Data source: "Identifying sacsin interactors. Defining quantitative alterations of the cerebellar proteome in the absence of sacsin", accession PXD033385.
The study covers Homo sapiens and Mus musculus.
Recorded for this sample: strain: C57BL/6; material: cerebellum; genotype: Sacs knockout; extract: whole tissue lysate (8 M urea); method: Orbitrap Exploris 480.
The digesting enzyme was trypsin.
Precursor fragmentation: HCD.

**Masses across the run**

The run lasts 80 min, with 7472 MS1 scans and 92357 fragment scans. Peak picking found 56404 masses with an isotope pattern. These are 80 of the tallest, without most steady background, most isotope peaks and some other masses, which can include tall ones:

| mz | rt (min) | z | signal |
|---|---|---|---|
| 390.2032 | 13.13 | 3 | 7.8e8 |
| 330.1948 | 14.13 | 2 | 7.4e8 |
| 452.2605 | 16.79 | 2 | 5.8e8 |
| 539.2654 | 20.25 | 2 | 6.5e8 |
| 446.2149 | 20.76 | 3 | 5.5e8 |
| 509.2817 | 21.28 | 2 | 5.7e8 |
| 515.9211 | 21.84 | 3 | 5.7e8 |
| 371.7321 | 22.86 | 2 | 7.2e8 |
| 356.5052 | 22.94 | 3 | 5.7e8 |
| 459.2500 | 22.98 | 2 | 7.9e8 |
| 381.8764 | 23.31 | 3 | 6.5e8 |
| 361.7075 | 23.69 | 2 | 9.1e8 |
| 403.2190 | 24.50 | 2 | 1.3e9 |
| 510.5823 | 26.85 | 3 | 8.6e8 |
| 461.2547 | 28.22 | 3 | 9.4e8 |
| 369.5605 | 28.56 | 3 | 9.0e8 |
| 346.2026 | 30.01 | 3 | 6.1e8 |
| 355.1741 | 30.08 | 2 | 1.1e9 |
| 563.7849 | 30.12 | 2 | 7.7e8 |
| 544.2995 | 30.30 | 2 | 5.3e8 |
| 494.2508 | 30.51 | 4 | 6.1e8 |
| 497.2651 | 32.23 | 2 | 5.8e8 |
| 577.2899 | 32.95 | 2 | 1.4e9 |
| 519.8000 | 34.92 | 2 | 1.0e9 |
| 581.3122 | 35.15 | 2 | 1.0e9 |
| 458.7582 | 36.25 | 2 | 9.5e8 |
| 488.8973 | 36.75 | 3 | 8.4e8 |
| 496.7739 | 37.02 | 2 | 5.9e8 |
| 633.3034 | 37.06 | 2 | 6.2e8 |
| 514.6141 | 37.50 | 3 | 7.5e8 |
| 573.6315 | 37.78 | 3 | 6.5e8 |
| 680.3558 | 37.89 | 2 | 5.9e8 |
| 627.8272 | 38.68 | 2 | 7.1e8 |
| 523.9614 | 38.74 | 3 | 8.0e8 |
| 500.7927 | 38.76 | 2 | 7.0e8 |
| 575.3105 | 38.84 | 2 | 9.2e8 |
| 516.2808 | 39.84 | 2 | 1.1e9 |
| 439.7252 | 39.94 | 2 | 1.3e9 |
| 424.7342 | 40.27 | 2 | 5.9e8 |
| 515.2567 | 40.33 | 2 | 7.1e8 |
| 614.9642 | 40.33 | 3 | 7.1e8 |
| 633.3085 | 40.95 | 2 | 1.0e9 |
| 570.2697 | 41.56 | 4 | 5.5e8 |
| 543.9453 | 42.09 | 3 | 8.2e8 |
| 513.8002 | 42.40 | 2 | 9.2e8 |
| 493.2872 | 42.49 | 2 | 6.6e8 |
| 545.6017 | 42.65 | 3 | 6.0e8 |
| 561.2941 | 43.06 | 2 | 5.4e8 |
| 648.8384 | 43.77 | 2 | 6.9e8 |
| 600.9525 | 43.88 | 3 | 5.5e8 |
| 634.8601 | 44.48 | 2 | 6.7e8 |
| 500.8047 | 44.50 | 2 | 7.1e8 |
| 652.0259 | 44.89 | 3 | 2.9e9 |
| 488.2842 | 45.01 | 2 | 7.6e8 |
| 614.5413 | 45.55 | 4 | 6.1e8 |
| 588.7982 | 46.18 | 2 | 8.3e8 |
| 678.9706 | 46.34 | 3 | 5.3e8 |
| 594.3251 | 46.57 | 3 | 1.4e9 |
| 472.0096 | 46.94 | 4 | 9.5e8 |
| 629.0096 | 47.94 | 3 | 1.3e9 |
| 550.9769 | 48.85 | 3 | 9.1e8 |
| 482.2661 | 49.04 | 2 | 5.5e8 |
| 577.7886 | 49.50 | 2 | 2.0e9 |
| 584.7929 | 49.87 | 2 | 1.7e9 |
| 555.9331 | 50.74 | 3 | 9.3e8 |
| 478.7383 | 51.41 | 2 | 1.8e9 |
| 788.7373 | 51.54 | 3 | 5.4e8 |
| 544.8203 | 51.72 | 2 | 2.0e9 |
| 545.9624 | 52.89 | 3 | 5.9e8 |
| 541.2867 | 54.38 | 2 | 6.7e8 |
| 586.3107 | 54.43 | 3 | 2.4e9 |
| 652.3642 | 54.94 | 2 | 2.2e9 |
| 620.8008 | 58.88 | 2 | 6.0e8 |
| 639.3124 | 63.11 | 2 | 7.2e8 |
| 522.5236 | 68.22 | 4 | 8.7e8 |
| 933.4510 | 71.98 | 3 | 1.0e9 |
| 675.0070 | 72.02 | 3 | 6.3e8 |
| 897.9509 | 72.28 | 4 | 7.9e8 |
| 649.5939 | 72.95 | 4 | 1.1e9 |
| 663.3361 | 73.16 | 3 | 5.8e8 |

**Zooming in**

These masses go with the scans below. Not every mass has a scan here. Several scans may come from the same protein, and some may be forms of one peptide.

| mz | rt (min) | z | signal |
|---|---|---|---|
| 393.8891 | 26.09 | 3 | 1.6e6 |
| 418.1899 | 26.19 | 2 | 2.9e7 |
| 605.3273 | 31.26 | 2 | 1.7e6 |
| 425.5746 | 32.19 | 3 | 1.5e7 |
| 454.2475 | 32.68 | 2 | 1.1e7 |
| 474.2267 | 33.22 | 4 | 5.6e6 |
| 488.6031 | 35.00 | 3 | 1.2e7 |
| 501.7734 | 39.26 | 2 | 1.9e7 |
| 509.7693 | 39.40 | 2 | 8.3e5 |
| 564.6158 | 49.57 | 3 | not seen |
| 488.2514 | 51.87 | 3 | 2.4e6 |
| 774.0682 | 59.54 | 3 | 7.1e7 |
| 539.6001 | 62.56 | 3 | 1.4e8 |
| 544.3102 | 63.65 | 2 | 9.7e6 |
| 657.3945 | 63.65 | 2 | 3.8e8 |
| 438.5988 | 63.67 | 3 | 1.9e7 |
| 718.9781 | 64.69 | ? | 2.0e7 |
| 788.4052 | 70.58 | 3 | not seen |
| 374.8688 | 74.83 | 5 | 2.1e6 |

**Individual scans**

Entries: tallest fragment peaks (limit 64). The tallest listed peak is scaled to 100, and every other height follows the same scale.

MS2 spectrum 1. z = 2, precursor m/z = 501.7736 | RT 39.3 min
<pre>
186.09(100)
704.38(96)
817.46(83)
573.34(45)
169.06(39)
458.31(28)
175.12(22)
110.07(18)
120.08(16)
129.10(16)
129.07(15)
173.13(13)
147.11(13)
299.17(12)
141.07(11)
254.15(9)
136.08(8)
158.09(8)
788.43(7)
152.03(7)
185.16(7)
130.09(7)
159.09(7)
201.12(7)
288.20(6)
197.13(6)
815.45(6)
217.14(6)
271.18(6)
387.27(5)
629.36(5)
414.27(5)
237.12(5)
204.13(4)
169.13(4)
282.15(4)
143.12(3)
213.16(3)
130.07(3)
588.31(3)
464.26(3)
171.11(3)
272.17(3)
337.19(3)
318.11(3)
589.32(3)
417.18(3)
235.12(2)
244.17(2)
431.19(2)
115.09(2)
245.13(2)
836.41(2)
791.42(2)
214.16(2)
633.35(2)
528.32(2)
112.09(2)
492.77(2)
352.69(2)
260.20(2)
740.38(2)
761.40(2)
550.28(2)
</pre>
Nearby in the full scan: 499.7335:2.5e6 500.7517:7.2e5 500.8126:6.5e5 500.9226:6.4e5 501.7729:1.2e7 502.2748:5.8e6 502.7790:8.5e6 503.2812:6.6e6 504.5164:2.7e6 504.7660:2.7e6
Best hit: GQIMDAVIR (confidence 0.99)
From: Catechol O-methyltransferase (Comt, O88587)
Interpreted peaks:
112.09  imm(R-NH3)
143.12  int(AV-CO)
158.09  a2
169.06  b2-NH3
171.11  int(AV)
175.12  y1
185.16  int(VI-CO)
186.09  b2
213.16  int(VI)
217.14  int(IM-CO)
245.13  int(IM)
271.18  a3
282.15  b3-NH3
288.20  y2
299.17  b3
318.11  int(MDA)
352.69  y6++
387.27  y3
417.18  int(MDAV)
431.19  int(IMDA)
458.31  y4
464.26  y8-H2O++
492.77  prec-H2O++
573.34  y5
704.38  y6
817.46  y7

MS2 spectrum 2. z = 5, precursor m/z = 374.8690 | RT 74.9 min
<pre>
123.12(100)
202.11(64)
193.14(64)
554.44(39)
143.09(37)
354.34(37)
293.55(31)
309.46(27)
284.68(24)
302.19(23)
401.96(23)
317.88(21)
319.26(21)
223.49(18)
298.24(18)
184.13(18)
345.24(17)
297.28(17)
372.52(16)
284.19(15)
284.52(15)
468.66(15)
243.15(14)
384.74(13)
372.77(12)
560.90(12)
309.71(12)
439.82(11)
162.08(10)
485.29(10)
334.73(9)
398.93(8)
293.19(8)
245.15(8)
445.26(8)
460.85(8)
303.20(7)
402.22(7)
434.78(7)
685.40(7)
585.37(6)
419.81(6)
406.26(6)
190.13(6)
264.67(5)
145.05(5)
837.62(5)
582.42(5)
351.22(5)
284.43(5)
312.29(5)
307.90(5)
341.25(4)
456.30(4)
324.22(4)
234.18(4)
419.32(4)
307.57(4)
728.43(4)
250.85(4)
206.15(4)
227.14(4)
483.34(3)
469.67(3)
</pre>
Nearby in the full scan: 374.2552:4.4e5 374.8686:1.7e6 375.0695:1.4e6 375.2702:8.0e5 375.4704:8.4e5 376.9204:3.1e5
Best hit: unassigned

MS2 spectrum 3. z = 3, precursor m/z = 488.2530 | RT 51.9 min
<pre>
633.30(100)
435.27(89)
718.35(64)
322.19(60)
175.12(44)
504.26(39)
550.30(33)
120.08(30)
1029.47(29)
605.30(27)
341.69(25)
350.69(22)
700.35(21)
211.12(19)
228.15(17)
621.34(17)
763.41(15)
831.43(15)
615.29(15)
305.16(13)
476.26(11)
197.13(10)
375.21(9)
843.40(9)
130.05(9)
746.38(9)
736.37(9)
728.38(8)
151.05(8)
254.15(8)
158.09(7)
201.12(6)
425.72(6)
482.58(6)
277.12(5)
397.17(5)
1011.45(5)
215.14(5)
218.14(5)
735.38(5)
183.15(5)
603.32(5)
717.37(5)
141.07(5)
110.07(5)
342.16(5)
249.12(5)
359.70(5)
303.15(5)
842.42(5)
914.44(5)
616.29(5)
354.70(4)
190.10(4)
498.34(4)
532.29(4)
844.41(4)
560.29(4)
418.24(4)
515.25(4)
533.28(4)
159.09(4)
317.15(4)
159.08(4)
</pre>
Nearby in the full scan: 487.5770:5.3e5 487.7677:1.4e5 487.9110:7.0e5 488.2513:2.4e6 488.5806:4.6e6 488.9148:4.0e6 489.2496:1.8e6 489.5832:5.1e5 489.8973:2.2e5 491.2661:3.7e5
Best hit: unidentified

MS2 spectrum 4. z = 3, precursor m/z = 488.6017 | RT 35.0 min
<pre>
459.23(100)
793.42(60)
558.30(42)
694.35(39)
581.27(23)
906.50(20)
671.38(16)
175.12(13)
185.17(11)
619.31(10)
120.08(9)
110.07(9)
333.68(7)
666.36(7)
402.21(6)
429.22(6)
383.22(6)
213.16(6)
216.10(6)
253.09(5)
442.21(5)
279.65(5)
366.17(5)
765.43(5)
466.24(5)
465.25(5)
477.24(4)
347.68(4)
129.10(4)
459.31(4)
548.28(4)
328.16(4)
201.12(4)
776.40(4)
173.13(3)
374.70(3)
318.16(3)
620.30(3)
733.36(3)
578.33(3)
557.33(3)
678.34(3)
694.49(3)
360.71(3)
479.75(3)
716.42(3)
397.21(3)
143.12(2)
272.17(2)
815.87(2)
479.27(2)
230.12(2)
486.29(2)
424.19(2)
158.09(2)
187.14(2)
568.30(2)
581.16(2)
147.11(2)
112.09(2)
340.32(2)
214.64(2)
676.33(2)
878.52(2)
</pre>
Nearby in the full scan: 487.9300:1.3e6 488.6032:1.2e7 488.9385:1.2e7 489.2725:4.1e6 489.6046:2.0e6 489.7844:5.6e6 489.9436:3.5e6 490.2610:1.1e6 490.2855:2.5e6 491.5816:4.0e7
Best hit: SQIHDIVLVGGST[-18.0106]R (confidence 0.60); alternatively SQIHDIVLVGGS[-18.0106]TR (confidence 0.30)
Localization is not certain.
From: Heat shock cognate 71 kDa protein (Hspa8, P63017)
Interpreted peaks for the leading candidate:
110.07  imm(H)
112.09  imm(R-NH3)
158.09  y1-NH3
175.12  y1
185.17  int(IV-CO)
213.16  int(IV)
216.10  b2
230.12  y5++
253.09  int(HD)
279.65  y6++
328.16  y3-NH3
347.68  b6++
366.17  int(IHD)
397.21  b7++
402.21  y4
442.21  y5-NH3
459.23  y5
465.25  int(HDIV)
466.24  b4
558.30  y6
581.27  b5
666.36  a6
671.38  y7
694.35  b6
765.43  a7
793.42  b7
906.50  b8

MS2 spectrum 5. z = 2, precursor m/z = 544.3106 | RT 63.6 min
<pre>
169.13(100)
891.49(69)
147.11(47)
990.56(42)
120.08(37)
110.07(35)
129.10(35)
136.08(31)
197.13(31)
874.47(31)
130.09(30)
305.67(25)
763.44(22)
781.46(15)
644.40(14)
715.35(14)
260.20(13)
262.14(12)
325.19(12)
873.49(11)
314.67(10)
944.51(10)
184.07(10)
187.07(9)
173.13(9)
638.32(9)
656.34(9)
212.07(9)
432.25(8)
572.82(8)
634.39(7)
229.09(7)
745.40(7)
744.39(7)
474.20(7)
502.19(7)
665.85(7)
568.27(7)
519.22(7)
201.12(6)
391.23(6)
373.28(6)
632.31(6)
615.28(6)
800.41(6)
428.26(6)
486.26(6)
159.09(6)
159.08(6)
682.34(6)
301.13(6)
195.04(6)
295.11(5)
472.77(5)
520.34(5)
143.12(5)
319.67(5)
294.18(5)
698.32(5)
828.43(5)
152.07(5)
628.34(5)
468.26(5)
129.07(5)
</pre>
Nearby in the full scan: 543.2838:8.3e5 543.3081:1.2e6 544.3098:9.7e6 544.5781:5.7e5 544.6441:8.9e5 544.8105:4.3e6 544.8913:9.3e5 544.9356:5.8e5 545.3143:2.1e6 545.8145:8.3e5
Best hit: PVQENFLLK (confidence 0.99)
From: Calbindin (Calb1, P12658) (or a close relative)
Interpreted peaks:
120.08  imm(F)
129.10  y1-H2O
130.09  y1-NH3
147.11  y1
169.13  a2
197.13  b2
260.20  y2
325.19  b3
373.28  y3
519.22  int(QENF)
520.34  y4
568.27  b5
634.39  y5
698.32  b6-NH3
715.35  b6
763.44  y6
828.43  b7
873.49  y7-H2O
874.47  y7-NH3
891.49  y7
990.56  y8

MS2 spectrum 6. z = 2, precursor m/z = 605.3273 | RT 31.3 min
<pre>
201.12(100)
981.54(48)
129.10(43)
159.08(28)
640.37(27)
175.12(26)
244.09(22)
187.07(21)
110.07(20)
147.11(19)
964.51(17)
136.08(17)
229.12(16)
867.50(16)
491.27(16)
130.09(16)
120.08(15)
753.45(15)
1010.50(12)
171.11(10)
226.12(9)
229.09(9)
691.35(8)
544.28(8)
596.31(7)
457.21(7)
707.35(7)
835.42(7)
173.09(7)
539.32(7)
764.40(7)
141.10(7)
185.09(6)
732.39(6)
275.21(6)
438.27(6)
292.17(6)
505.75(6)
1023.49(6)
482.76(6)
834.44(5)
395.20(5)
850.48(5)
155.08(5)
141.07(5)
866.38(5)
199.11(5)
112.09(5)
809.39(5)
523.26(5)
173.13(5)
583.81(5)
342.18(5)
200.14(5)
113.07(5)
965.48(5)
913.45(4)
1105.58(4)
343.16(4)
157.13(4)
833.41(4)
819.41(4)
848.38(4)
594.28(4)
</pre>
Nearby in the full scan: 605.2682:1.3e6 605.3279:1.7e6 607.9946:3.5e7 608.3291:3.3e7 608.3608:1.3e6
Best hit: DINNITTYKK (confidence 0.99)
From: Calbindin (Calb1, P12658)
Interpreted peaks:
129.10  y1-H2O
130.09  y1-NH3
136.08  imm(Y)
147.11  y1
201.12  a2
229.09  int(NN)
229.12  b2
275.21  y2
292.17  int(YK)
342.18  int(INN)
343.16  b3
438.27  y3
457.21  b4
482.76  y8-NH3++
491.27  y8++
523.26  b9-H2O++
539.32  y4
640.37  y5
753.45  y6
850.48  y7-NH3
867.50  y7
964.51  y8-NH3
981.54  y8

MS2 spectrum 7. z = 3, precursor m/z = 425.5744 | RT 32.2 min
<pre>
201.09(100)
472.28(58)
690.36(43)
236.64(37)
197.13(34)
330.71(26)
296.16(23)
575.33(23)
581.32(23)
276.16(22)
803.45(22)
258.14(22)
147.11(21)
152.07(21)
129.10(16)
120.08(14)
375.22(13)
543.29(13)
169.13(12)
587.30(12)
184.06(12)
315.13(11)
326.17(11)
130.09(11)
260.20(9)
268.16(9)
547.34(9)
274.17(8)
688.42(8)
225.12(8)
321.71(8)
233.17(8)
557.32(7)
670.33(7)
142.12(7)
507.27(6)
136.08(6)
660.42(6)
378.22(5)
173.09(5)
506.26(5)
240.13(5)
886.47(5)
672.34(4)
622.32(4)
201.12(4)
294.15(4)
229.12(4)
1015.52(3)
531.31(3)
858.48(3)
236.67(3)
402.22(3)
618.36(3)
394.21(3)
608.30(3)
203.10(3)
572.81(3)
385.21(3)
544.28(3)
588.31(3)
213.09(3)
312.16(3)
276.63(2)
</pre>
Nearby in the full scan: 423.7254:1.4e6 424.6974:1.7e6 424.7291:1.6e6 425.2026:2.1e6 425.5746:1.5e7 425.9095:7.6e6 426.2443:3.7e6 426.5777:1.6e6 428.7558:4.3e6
Best hit: LFRGTLDPVEK (confidence 0.99)
From: Heat shock cognate 71 kDa protein (Hspa8, P63017)
Interpreted peaks:
120.08  imm(F)
129.10  y1-H2O
130.09  y1-NH3
147.11  y1
233.17  a2
236.64  y4++
258.14  y2-H2O
276.16  y2
294.15  y5++
326.17  int(LDP)
375.22  y3
402.22  b7++
472.28  y4
547.34  a5
557.32  b5-H2O
575.33  b5
581.32  y10++
587.30  y5
660.42  a6
688.42  b6
803.45  b7

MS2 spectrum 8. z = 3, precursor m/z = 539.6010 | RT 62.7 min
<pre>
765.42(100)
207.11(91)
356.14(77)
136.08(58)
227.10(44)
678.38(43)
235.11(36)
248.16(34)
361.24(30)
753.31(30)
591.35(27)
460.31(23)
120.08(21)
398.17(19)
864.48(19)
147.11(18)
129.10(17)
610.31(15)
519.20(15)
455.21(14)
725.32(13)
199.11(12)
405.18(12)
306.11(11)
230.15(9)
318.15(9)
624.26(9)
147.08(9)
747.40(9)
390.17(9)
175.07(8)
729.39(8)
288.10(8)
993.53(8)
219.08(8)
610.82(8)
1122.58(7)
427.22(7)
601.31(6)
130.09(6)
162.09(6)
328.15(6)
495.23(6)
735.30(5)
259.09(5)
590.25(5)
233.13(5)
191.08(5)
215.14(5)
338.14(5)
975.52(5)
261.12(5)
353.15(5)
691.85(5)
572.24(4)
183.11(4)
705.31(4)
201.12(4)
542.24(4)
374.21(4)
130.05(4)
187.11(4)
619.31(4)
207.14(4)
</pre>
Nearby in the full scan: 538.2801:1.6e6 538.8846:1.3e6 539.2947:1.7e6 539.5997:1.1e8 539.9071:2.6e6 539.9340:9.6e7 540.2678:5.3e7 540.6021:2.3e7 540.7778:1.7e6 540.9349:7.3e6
Best hit: SFYPEEVSSMVLTK (confidence 0.99)
From: Heat shock cognate 71 kDa protein (Hspa8, P63017)
Interpreted peaks:
120.08  imm(F)
129.10  y1-H2O
130.09  y1-NH3
136.08  imm(Y)
147.08  int(SS-CO)
147.11  y1
175.07  int(SS)
187.11  int(VS)
191.08  int(SM-CO)
199.11  int(PE-CO)
207.11  a2
215.14  int(LT)
219.08  int(SM)
227.10  int(PE)
230.15  y2-H2O
233.13  int(YP-CO)
235.11  b2
248.16  y2
259.09  int(EE)
261.12  int(YP)
288.10  int(SSM-H2O)
306.11  int(SSM)
318.15  int(SMV)
338.14  int(PEE-H2O)
356.14  int(PEE)
361.24  y3
374.21  y7-H2O++
390.17  int(YPE)
398.17  b3
405.18  int(VSSM)
455.21  int(PEEV)
460.31  y4
495.23  b4
519.20  int(YPEE)
542.24  int(PEEVS)
591.35  y5
601.31  y11-H2O++
610.31  y11++
624.26  b5
678.38  y6
691.85  y12++
725.32  a6
735.30  b6-H2O
747.40  y7-H2O
753.31  b6
765.42  y7
864.48  y8
975.52  y9-H2O
993.53  y9
1122.58  y10

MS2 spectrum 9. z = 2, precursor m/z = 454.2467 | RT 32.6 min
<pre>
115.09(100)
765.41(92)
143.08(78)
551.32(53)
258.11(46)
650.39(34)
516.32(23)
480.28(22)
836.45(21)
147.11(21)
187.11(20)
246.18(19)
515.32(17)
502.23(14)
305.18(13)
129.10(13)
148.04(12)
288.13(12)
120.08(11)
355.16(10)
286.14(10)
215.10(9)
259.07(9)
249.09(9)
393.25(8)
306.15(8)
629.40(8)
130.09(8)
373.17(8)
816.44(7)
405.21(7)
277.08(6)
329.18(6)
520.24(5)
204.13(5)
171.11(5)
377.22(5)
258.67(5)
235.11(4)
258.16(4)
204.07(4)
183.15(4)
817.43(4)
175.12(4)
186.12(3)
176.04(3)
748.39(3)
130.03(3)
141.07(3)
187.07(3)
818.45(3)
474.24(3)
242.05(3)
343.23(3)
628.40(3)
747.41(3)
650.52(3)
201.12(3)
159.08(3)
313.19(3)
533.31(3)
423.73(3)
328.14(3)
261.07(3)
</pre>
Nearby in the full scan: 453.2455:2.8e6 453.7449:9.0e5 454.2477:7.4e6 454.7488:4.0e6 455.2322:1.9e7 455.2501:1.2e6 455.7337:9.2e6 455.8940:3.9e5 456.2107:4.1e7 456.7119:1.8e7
Best hit: AADVASFVK (confidence 0.99)
From: Dual specificity mitogen-activated protein kinase kinase 6 (Map2k6, P70236)
Interpreted peaks:
115.09  a2
120.08  imm(F)
129.10  y1-H2O
130.09  y1-NH3
141.07  int(AS-H2O)
143.08  b2
147.11  y1
159.08  int(AS)
171.11  int(VA)
187.07  int(AD)
187.11  int(DV-CO)
215.10  int(DV)
235.11  int(SF)
246.18  y2
258.11  b3
286.14  int(ADV)
288.13  int(ASF-H2O)
306.15  int(ASF)
373.17  int(DVAS)
393.25  y3
405.21  int(VASF)
480.28  y4
533.31  y5-H2O
551.32  y5
650.39  y6
747.41  y7-H2O
748.39  y7-NH3
765.41  y7
836.45  y8

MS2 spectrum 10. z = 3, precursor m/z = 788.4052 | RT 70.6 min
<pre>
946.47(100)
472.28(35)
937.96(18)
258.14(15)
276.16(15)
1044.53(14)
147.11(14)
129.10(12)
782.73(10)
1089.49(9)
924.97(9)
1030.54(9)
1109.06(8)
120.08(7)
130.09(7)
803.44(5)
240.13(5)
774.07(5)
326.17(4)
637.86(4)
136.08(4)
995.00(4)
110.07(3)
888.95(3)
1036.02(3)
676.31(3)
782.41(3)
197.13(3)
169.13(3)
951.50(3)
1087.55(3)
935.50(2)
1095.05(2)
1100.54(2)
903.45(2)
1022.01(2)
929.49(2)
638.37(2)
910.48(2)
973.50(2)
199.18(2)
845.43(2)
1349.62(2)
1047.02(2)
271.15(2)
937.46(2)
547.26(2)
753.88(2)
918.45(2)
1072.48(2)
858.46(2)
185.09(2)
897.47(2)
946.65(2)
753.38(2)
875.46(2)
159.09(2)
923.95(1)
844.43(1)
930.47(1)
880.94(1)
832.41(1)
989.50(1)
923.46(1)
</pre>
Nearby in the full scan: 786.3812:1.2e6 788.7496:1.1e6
Relative to scan 7, this peptide measures about 1088.49 Da heavier. Recurring here: that scan's y1, y2 and y4. Shifted by that mass, divided by the ion's charge: that scan's b7++ to 946.47 (b16++ here).
Best hit: [+43.0058]-ARFEELNADLFRGTLDPVEK (confidence 0.70); alternatively other (confidence 0.30)
From: Heat shock cognate 71 kDa protein (Hspa8, P63017), if the peptide is right
Interpreted peaks:
120.08  imm(F)
129.10  y1-H2O
130.09  y1-NH3
147.11  y1
169.13  int(PV-CO)
197.13  int(PV)
258.14  y2-H2O
271.15  b2
276.16  y2
326.17  int(LDP)
472.28  y4
547.26  b4
637.86  y11++
676.31  b5
753.38  b12++
753.88  b12++ M+1
782.41  prec-H2O+++
782.73  prec-NH3+++
832.41  b14++
858.46  y8
888.95  b15++
937.46  b16-H2O++
937.96  b16-NH3++
946.47  b16++
973.50  y17++
995.00  b17++
1036.02  b18-NH3++
1044.53  b18++
1047.02  y18++
1072.48  b9-NH3
1089.49  b9
1100.54  b19-NH3++
1109.06  b19++

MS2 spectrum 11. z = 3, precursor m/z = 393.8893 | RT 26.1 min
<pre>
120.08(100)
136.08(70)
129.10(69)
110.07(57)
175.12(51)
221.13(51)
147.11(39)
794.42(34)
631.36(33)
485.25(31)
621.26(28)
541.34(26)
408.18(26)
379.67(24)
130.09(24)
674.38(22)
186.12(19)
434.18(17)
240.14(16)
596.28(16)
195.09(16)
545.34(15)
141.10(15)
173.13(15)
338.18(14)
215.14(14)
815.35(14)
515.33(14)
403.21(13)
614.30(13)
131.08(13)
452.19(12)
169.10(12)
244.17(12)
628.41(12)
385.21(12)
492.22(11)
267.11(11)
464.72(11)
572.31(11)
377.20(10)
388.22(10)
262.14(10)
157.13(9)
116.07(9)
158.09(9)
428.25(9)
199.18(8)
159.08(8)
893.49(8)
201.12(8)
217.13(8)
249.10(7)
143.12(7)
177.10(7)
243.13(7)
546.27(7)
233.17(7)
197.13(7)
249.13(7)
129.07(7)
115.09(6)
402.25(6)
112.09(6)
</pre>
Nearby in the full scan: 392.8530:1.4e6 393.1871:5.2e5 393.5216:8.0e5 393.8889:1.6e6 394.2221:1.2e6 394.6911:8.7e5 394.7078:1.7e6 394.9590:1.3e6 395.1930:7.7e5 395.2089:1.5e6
Best hit: KGTVYLT[-18.0106]PYR (confidence 0.85); alternatively other (confidence 0.15)
From: WW domain-binding protein 2 (Wbp2, P97765)
Interpreted peaks:
112.09  imm(R-NH3)
136.08  imm(Y)
158.09  y1-NH3
169.10  b2-NH3
175.12  y1
186.12  b2
338.18  y2
388.22  prec-NH3+++
631.36  y5
794.42  y6
893.49  y7

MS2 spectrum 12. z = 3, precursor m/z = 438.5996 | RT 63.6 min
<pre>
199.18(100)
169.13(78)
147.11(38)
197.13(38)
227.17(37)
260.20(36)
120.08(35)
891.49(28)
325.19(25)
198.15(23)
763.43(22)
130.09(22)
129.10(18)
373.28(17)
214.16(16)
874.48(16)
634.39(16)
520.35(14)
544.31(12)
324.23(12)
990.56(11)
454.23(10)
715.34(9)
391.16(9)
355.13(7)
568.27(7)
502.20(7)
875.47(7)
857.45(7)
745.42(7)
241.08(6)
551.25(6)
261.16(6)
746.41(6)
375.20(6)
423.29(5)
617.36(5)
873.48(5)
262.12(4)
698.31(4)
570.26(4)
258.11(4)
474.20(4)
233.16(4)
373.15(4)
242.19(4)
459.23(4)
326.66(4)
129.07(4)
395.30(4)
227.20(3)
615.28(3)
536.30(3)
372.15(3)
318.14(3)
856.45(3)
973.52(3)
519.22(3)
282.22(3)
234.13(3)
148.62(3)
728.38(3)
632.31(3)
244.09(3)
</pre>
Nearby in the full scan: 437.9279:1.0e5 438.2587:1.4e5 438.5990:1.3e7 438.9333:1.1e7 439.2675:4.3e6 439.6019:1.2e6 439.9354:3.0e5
Against scan 5, this peptide measures about 226.17 Da heavier. The two peak together, so the shorter may have broken off the longer in the ion source. Recurring here: that scan's y1, y2, y3, y4, y5, y6, y7 and y8. Moved by the same mass: scan 5's b2 to 423.29 (b4 here).
Best hit: LLPVQENFLLK (confidence 0.99)
From: Calbindin (Calb1, P12658) (or a close relative)
Interpreted peaks:
120.08  imm(F)
129.10  y1-H2O
130.09  y1-NH3
147.11  y1
169.13  int(PV-CO)
197.13  int(PV)
199.18  a2
227.17  b2
233.16  int(FL-CO)
234.13  int(NF-CO)
242.19  y2-H2O
244.09  int(EN)
258.11  int(QE)
260.20  y2
261.16  int(FL)
262.12  int(NF)
324.23  b3
325.19  int(PVQ)
372.15  int(QEN)
373.15  int(ENF-H2O)
373.28  y3
375.20  int(NFL)
391.16  int(ENF)
395.30  a4
423.29  b4
454.23  int(PVQE)
519.22  int(QENF)
520.35  y4
544.31  y9++
568.27  int(PVQEN)
617.36  y5-NH3
634.39  y5
715.34  int(PVQENF)
745.42  y6-H2O
746.41  y6-NH3
763.43  y6
873.48  y7-H2O
874.48  y7-NH3
891.49  y7
973.52  y8-NH3
990.56  y8

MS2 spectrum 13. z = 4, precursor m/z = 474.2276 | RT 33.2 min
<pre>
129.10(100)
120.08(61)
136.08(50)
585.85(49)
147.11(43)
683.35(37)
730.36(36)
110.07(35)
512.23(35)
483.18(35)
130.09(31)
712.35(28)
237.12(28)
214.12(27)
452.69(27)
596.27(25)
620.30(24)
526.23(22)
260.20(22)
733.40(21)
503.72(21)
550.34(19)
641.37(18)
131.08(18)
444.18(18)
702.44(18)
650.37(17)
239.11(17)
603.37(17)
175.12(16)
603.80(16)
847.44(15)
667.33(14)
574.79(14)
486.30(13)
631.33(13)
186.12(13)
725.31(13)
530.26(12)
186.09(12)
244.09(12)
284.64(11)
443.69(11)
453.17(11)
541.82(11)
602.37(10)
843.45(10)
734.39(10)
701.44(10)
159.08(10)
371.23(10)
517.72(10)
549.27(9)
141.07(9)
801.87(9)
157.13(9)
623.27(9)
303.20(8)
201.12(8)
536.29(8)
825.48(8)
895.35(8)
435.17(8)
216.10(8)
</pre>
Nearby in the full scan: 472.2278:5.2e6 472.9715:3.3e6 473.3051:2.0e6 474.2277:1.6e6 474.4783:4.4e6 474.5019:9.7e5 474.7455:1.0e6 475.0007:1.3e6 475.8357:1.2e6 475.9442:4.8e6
Best hit: KYDTDHSGFIET[-18.0106]EELK (confidence 0.40); alternatively KYDTDHSGFIETEE[-18.0106]LK (confidence 0.20); alternatively KYDTDHSGFIETE[-18.0106]ELK (confidence 0.15); alternatively KYDTDHSGFIE[-18.0106]TEELK (confidence 0.15)
Localization is not certain.
From: Calbindin (Calb1, P12658)
Interpreted peaks for the leading candidate:
110.07  imm(H)
120.08  imm(F)
129.10  y1-H2O
130.09  y1-NH3
136.08  imm(Y)
147.11  y1
260.20  y2
371.23  y3-H2O
443.69  b8-H2O++
444.18  b8-NH3++
452.69  b8++
517.72  b9-NH3++
526.23  b9++
623.27  b5
712.35  y6-H2O
730.36  y6
801.87  y14++
843.45  y7

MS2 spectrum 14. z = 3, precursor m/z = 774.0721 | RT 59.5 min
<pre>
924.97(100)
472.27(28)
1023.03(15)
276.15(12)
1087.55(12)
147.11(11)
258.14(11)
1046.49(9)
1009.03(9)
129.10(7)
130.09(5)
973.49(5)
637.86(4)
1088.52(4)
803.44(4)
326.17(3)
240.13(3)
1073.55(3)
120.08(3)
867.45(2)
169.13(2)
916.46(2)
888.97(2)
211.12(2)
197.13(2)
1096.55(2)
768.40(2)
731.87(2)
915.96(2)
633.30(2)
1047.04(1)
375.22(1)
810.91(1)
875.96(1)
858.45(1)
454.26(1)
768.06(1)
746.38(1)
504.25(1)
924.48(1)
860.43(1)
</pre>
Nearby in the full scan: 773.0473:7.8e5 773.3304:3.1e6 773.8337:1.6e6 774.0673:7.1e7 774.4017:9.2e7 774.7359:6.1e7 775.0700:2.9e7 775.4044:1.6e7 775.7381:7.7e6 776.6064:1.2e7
Compared with scan 7, this peptide measures about 1045.49 Da heavier. Recurring here: that scan's y1, y2, y3 and y4. Shifted by that mass, divided by the ion's charge: scan 7's b7++ to 924.97 (b16++ here).
Best hit: ARFEELNADLFRGTLDPVEK (confidence 0.99)
From: Heat shock cognate 71 kDa protein (Hspa8, P63017)
Interpreted peaks:
120.08  imm(F)
129.10  y1-H2O
130.09  y1-NH3
147.11  y1
169.13  int(PV-CO)
197.13  int(PV)
211.12  b2-NH3
258.14  y2-H2O
276.15  y2
326.17  int(LDP)
375.22  y3
454.26  y4-H2O
472.27  y4
504.25  b4
633.30  b5
637.86  y11++
731.87  b12++
746.38  b6
768.06  prec-H2O+++
768.40  prec-NH3+++
810.91  b14++
858.45  y8
860.43  b7
867.45  b15++
915.96  b16-H2O++
916.46  b16-NH3++
924.97  b16++
973.49  b17++
1023.03  b18++
1046.49  b9
1087.55  b19++

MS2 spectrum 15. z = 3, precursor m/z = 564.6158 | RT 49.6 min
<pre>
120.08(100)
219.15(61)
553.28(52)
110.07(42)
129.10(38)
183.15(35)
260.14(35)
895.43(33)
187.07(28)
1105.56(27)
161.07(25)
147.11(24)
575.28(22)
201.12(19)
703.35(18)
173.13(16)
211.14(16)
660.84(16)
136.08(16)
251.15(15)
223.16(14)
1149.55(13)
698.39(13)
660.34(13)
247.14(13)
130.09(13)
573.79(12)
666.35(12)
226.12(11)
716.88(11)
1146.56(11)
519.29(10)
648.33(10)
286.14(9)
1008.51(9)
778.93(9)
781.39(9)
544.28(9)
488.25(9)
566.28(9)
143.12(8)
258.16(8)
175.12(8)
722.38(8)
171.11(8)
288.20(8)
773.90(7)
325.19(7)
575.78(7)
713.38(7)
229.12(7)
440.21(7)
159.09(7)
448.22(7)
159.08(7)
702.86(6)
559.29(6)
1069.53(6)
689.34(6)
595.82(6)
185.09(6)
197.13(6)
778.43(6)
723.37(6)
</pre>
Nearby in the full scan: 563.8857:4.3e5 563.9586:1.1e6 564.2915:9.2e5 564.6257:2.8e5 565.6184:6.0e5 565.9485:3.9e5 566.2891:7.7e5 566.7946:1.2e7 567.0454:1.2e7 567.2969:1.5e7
Best hit: unknown

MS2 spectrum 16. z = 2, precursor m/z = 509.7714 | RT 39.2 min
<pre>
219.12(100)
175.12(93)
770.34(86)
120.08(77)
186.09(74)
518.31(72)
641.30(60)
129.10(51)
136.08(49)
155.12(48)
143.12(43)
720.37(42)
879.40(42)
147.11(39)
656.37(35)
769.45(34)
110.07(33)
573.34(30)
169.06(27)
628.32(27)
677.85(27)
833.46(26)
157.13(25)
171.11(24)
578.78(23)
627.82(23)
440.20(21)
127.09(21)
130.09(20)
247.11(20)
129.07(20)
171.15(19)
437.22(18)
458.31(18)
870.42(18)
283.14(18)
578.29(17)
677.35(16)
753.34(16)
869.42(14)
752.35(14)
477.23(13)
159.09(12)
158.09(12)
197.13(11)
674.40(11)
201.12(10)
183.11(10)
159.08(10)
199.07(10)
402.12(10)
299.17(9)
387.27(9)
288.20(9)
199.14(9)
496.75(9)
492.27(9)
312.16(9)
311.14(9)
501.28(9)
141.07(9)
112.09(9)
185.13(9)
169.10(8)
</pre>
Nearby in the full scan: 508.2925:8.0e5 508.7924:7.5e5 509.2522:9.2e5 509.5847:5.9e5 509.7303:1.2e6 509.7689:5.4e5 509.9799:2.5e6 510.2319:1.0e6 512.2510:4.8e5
Against scan 1, the neutral mass is about 16.00 Da heavier. Shared peaks include scan 1's b2, b3, y1, y2, y3, y4 and y5. Moved by the same mass: scan 1's y6 to 720.37, y7 to 833.46.
Best hit: GQIM[+15.9949]DAVIR (confidence 0.99)
From: Catechol O-methyltransferase (Comt, O88587)
Interpreted peaks:
112.09  imm(R-NH3)
158.09  a2
169.06  b2-NH3
175.12  y1
186.09  b2
288.20  y2
299.17  b3
387.27  y3
458.31  y4
573.34  y5
656.37  y6-CH4SO
720.37  y6
769.45  y7-CH4SO
833.46  y7

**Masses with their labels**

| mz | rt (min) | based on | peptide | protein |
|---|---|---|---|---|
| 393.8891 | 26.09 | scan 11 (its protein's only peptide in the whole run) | KGTVYLT[-18.0106]PYR | Wbp2 (rests on one peptide) |
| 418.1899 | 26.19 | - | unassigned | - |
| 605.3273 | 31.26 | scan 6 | DINNITTYKK | Calb1 |
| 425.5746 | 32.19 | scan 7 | LFRGTLDPVEK | Hspa8 |
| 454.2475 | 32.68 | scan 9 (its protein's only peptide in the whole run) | AADVASFVK | Map2k6 (rests on one peptide) |
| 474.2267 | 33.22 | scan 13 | KYDTDHSGFIET[-18.0106]EELK (site uncertain) | Calb1 |
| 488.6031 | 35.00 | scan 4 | SQIHDIVLVGGST[-18.0106]R (site uncertain) | Hspa8 |
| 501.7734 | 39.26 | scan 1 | GQIMDAVIR | Comt |
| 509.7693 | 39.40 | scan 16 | GQIM[+15.9949]DAVIR | Comt |
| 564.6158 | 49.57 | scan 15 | unassigned | - |
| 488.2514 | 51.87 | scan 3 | unassigned | - |
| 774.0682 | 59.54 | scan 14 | ARFEELNADLFRGTLDPVEK | Hspa8 |
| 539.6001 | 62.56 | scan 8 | SFYPEEVSSMVLTK | Hspa8 |
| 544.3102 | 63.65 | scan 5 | PVQENFLLK | Calb1 (or a close relative) |
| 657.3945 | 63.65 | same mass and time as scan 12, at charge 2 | LLPVQENFLLK | Calb1 (or a close relative) |
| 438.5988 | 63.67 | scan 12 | LLPVQENFLLK | Calb1 (or a close relative) |
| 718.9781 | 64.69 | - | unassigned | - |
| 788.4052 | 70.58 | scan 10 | [+43.0058]-ARFEELNADLFRGTLDPVEK (uncertain) | Hspa8, if the peptide is right |
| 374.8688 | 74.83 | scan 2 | unassigned | - |

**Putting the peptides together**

- Scans 4, 7, 8 and 14: 4 peptides of Heat shock cognate 71 kDa protein (Hspa8, P63017). These scans cover residues 113-126, 300-319 and 329-342 of its 646 residues. Scan 10 may belong here too.
- Scans 5, 6, 12 and 13: 4 peptides of Calbindin (Calb1, P12658). These scans cover residues 109-124, 170-180 and 227-236 of its 261 residues. 2 of the peptides could also come from a close relative.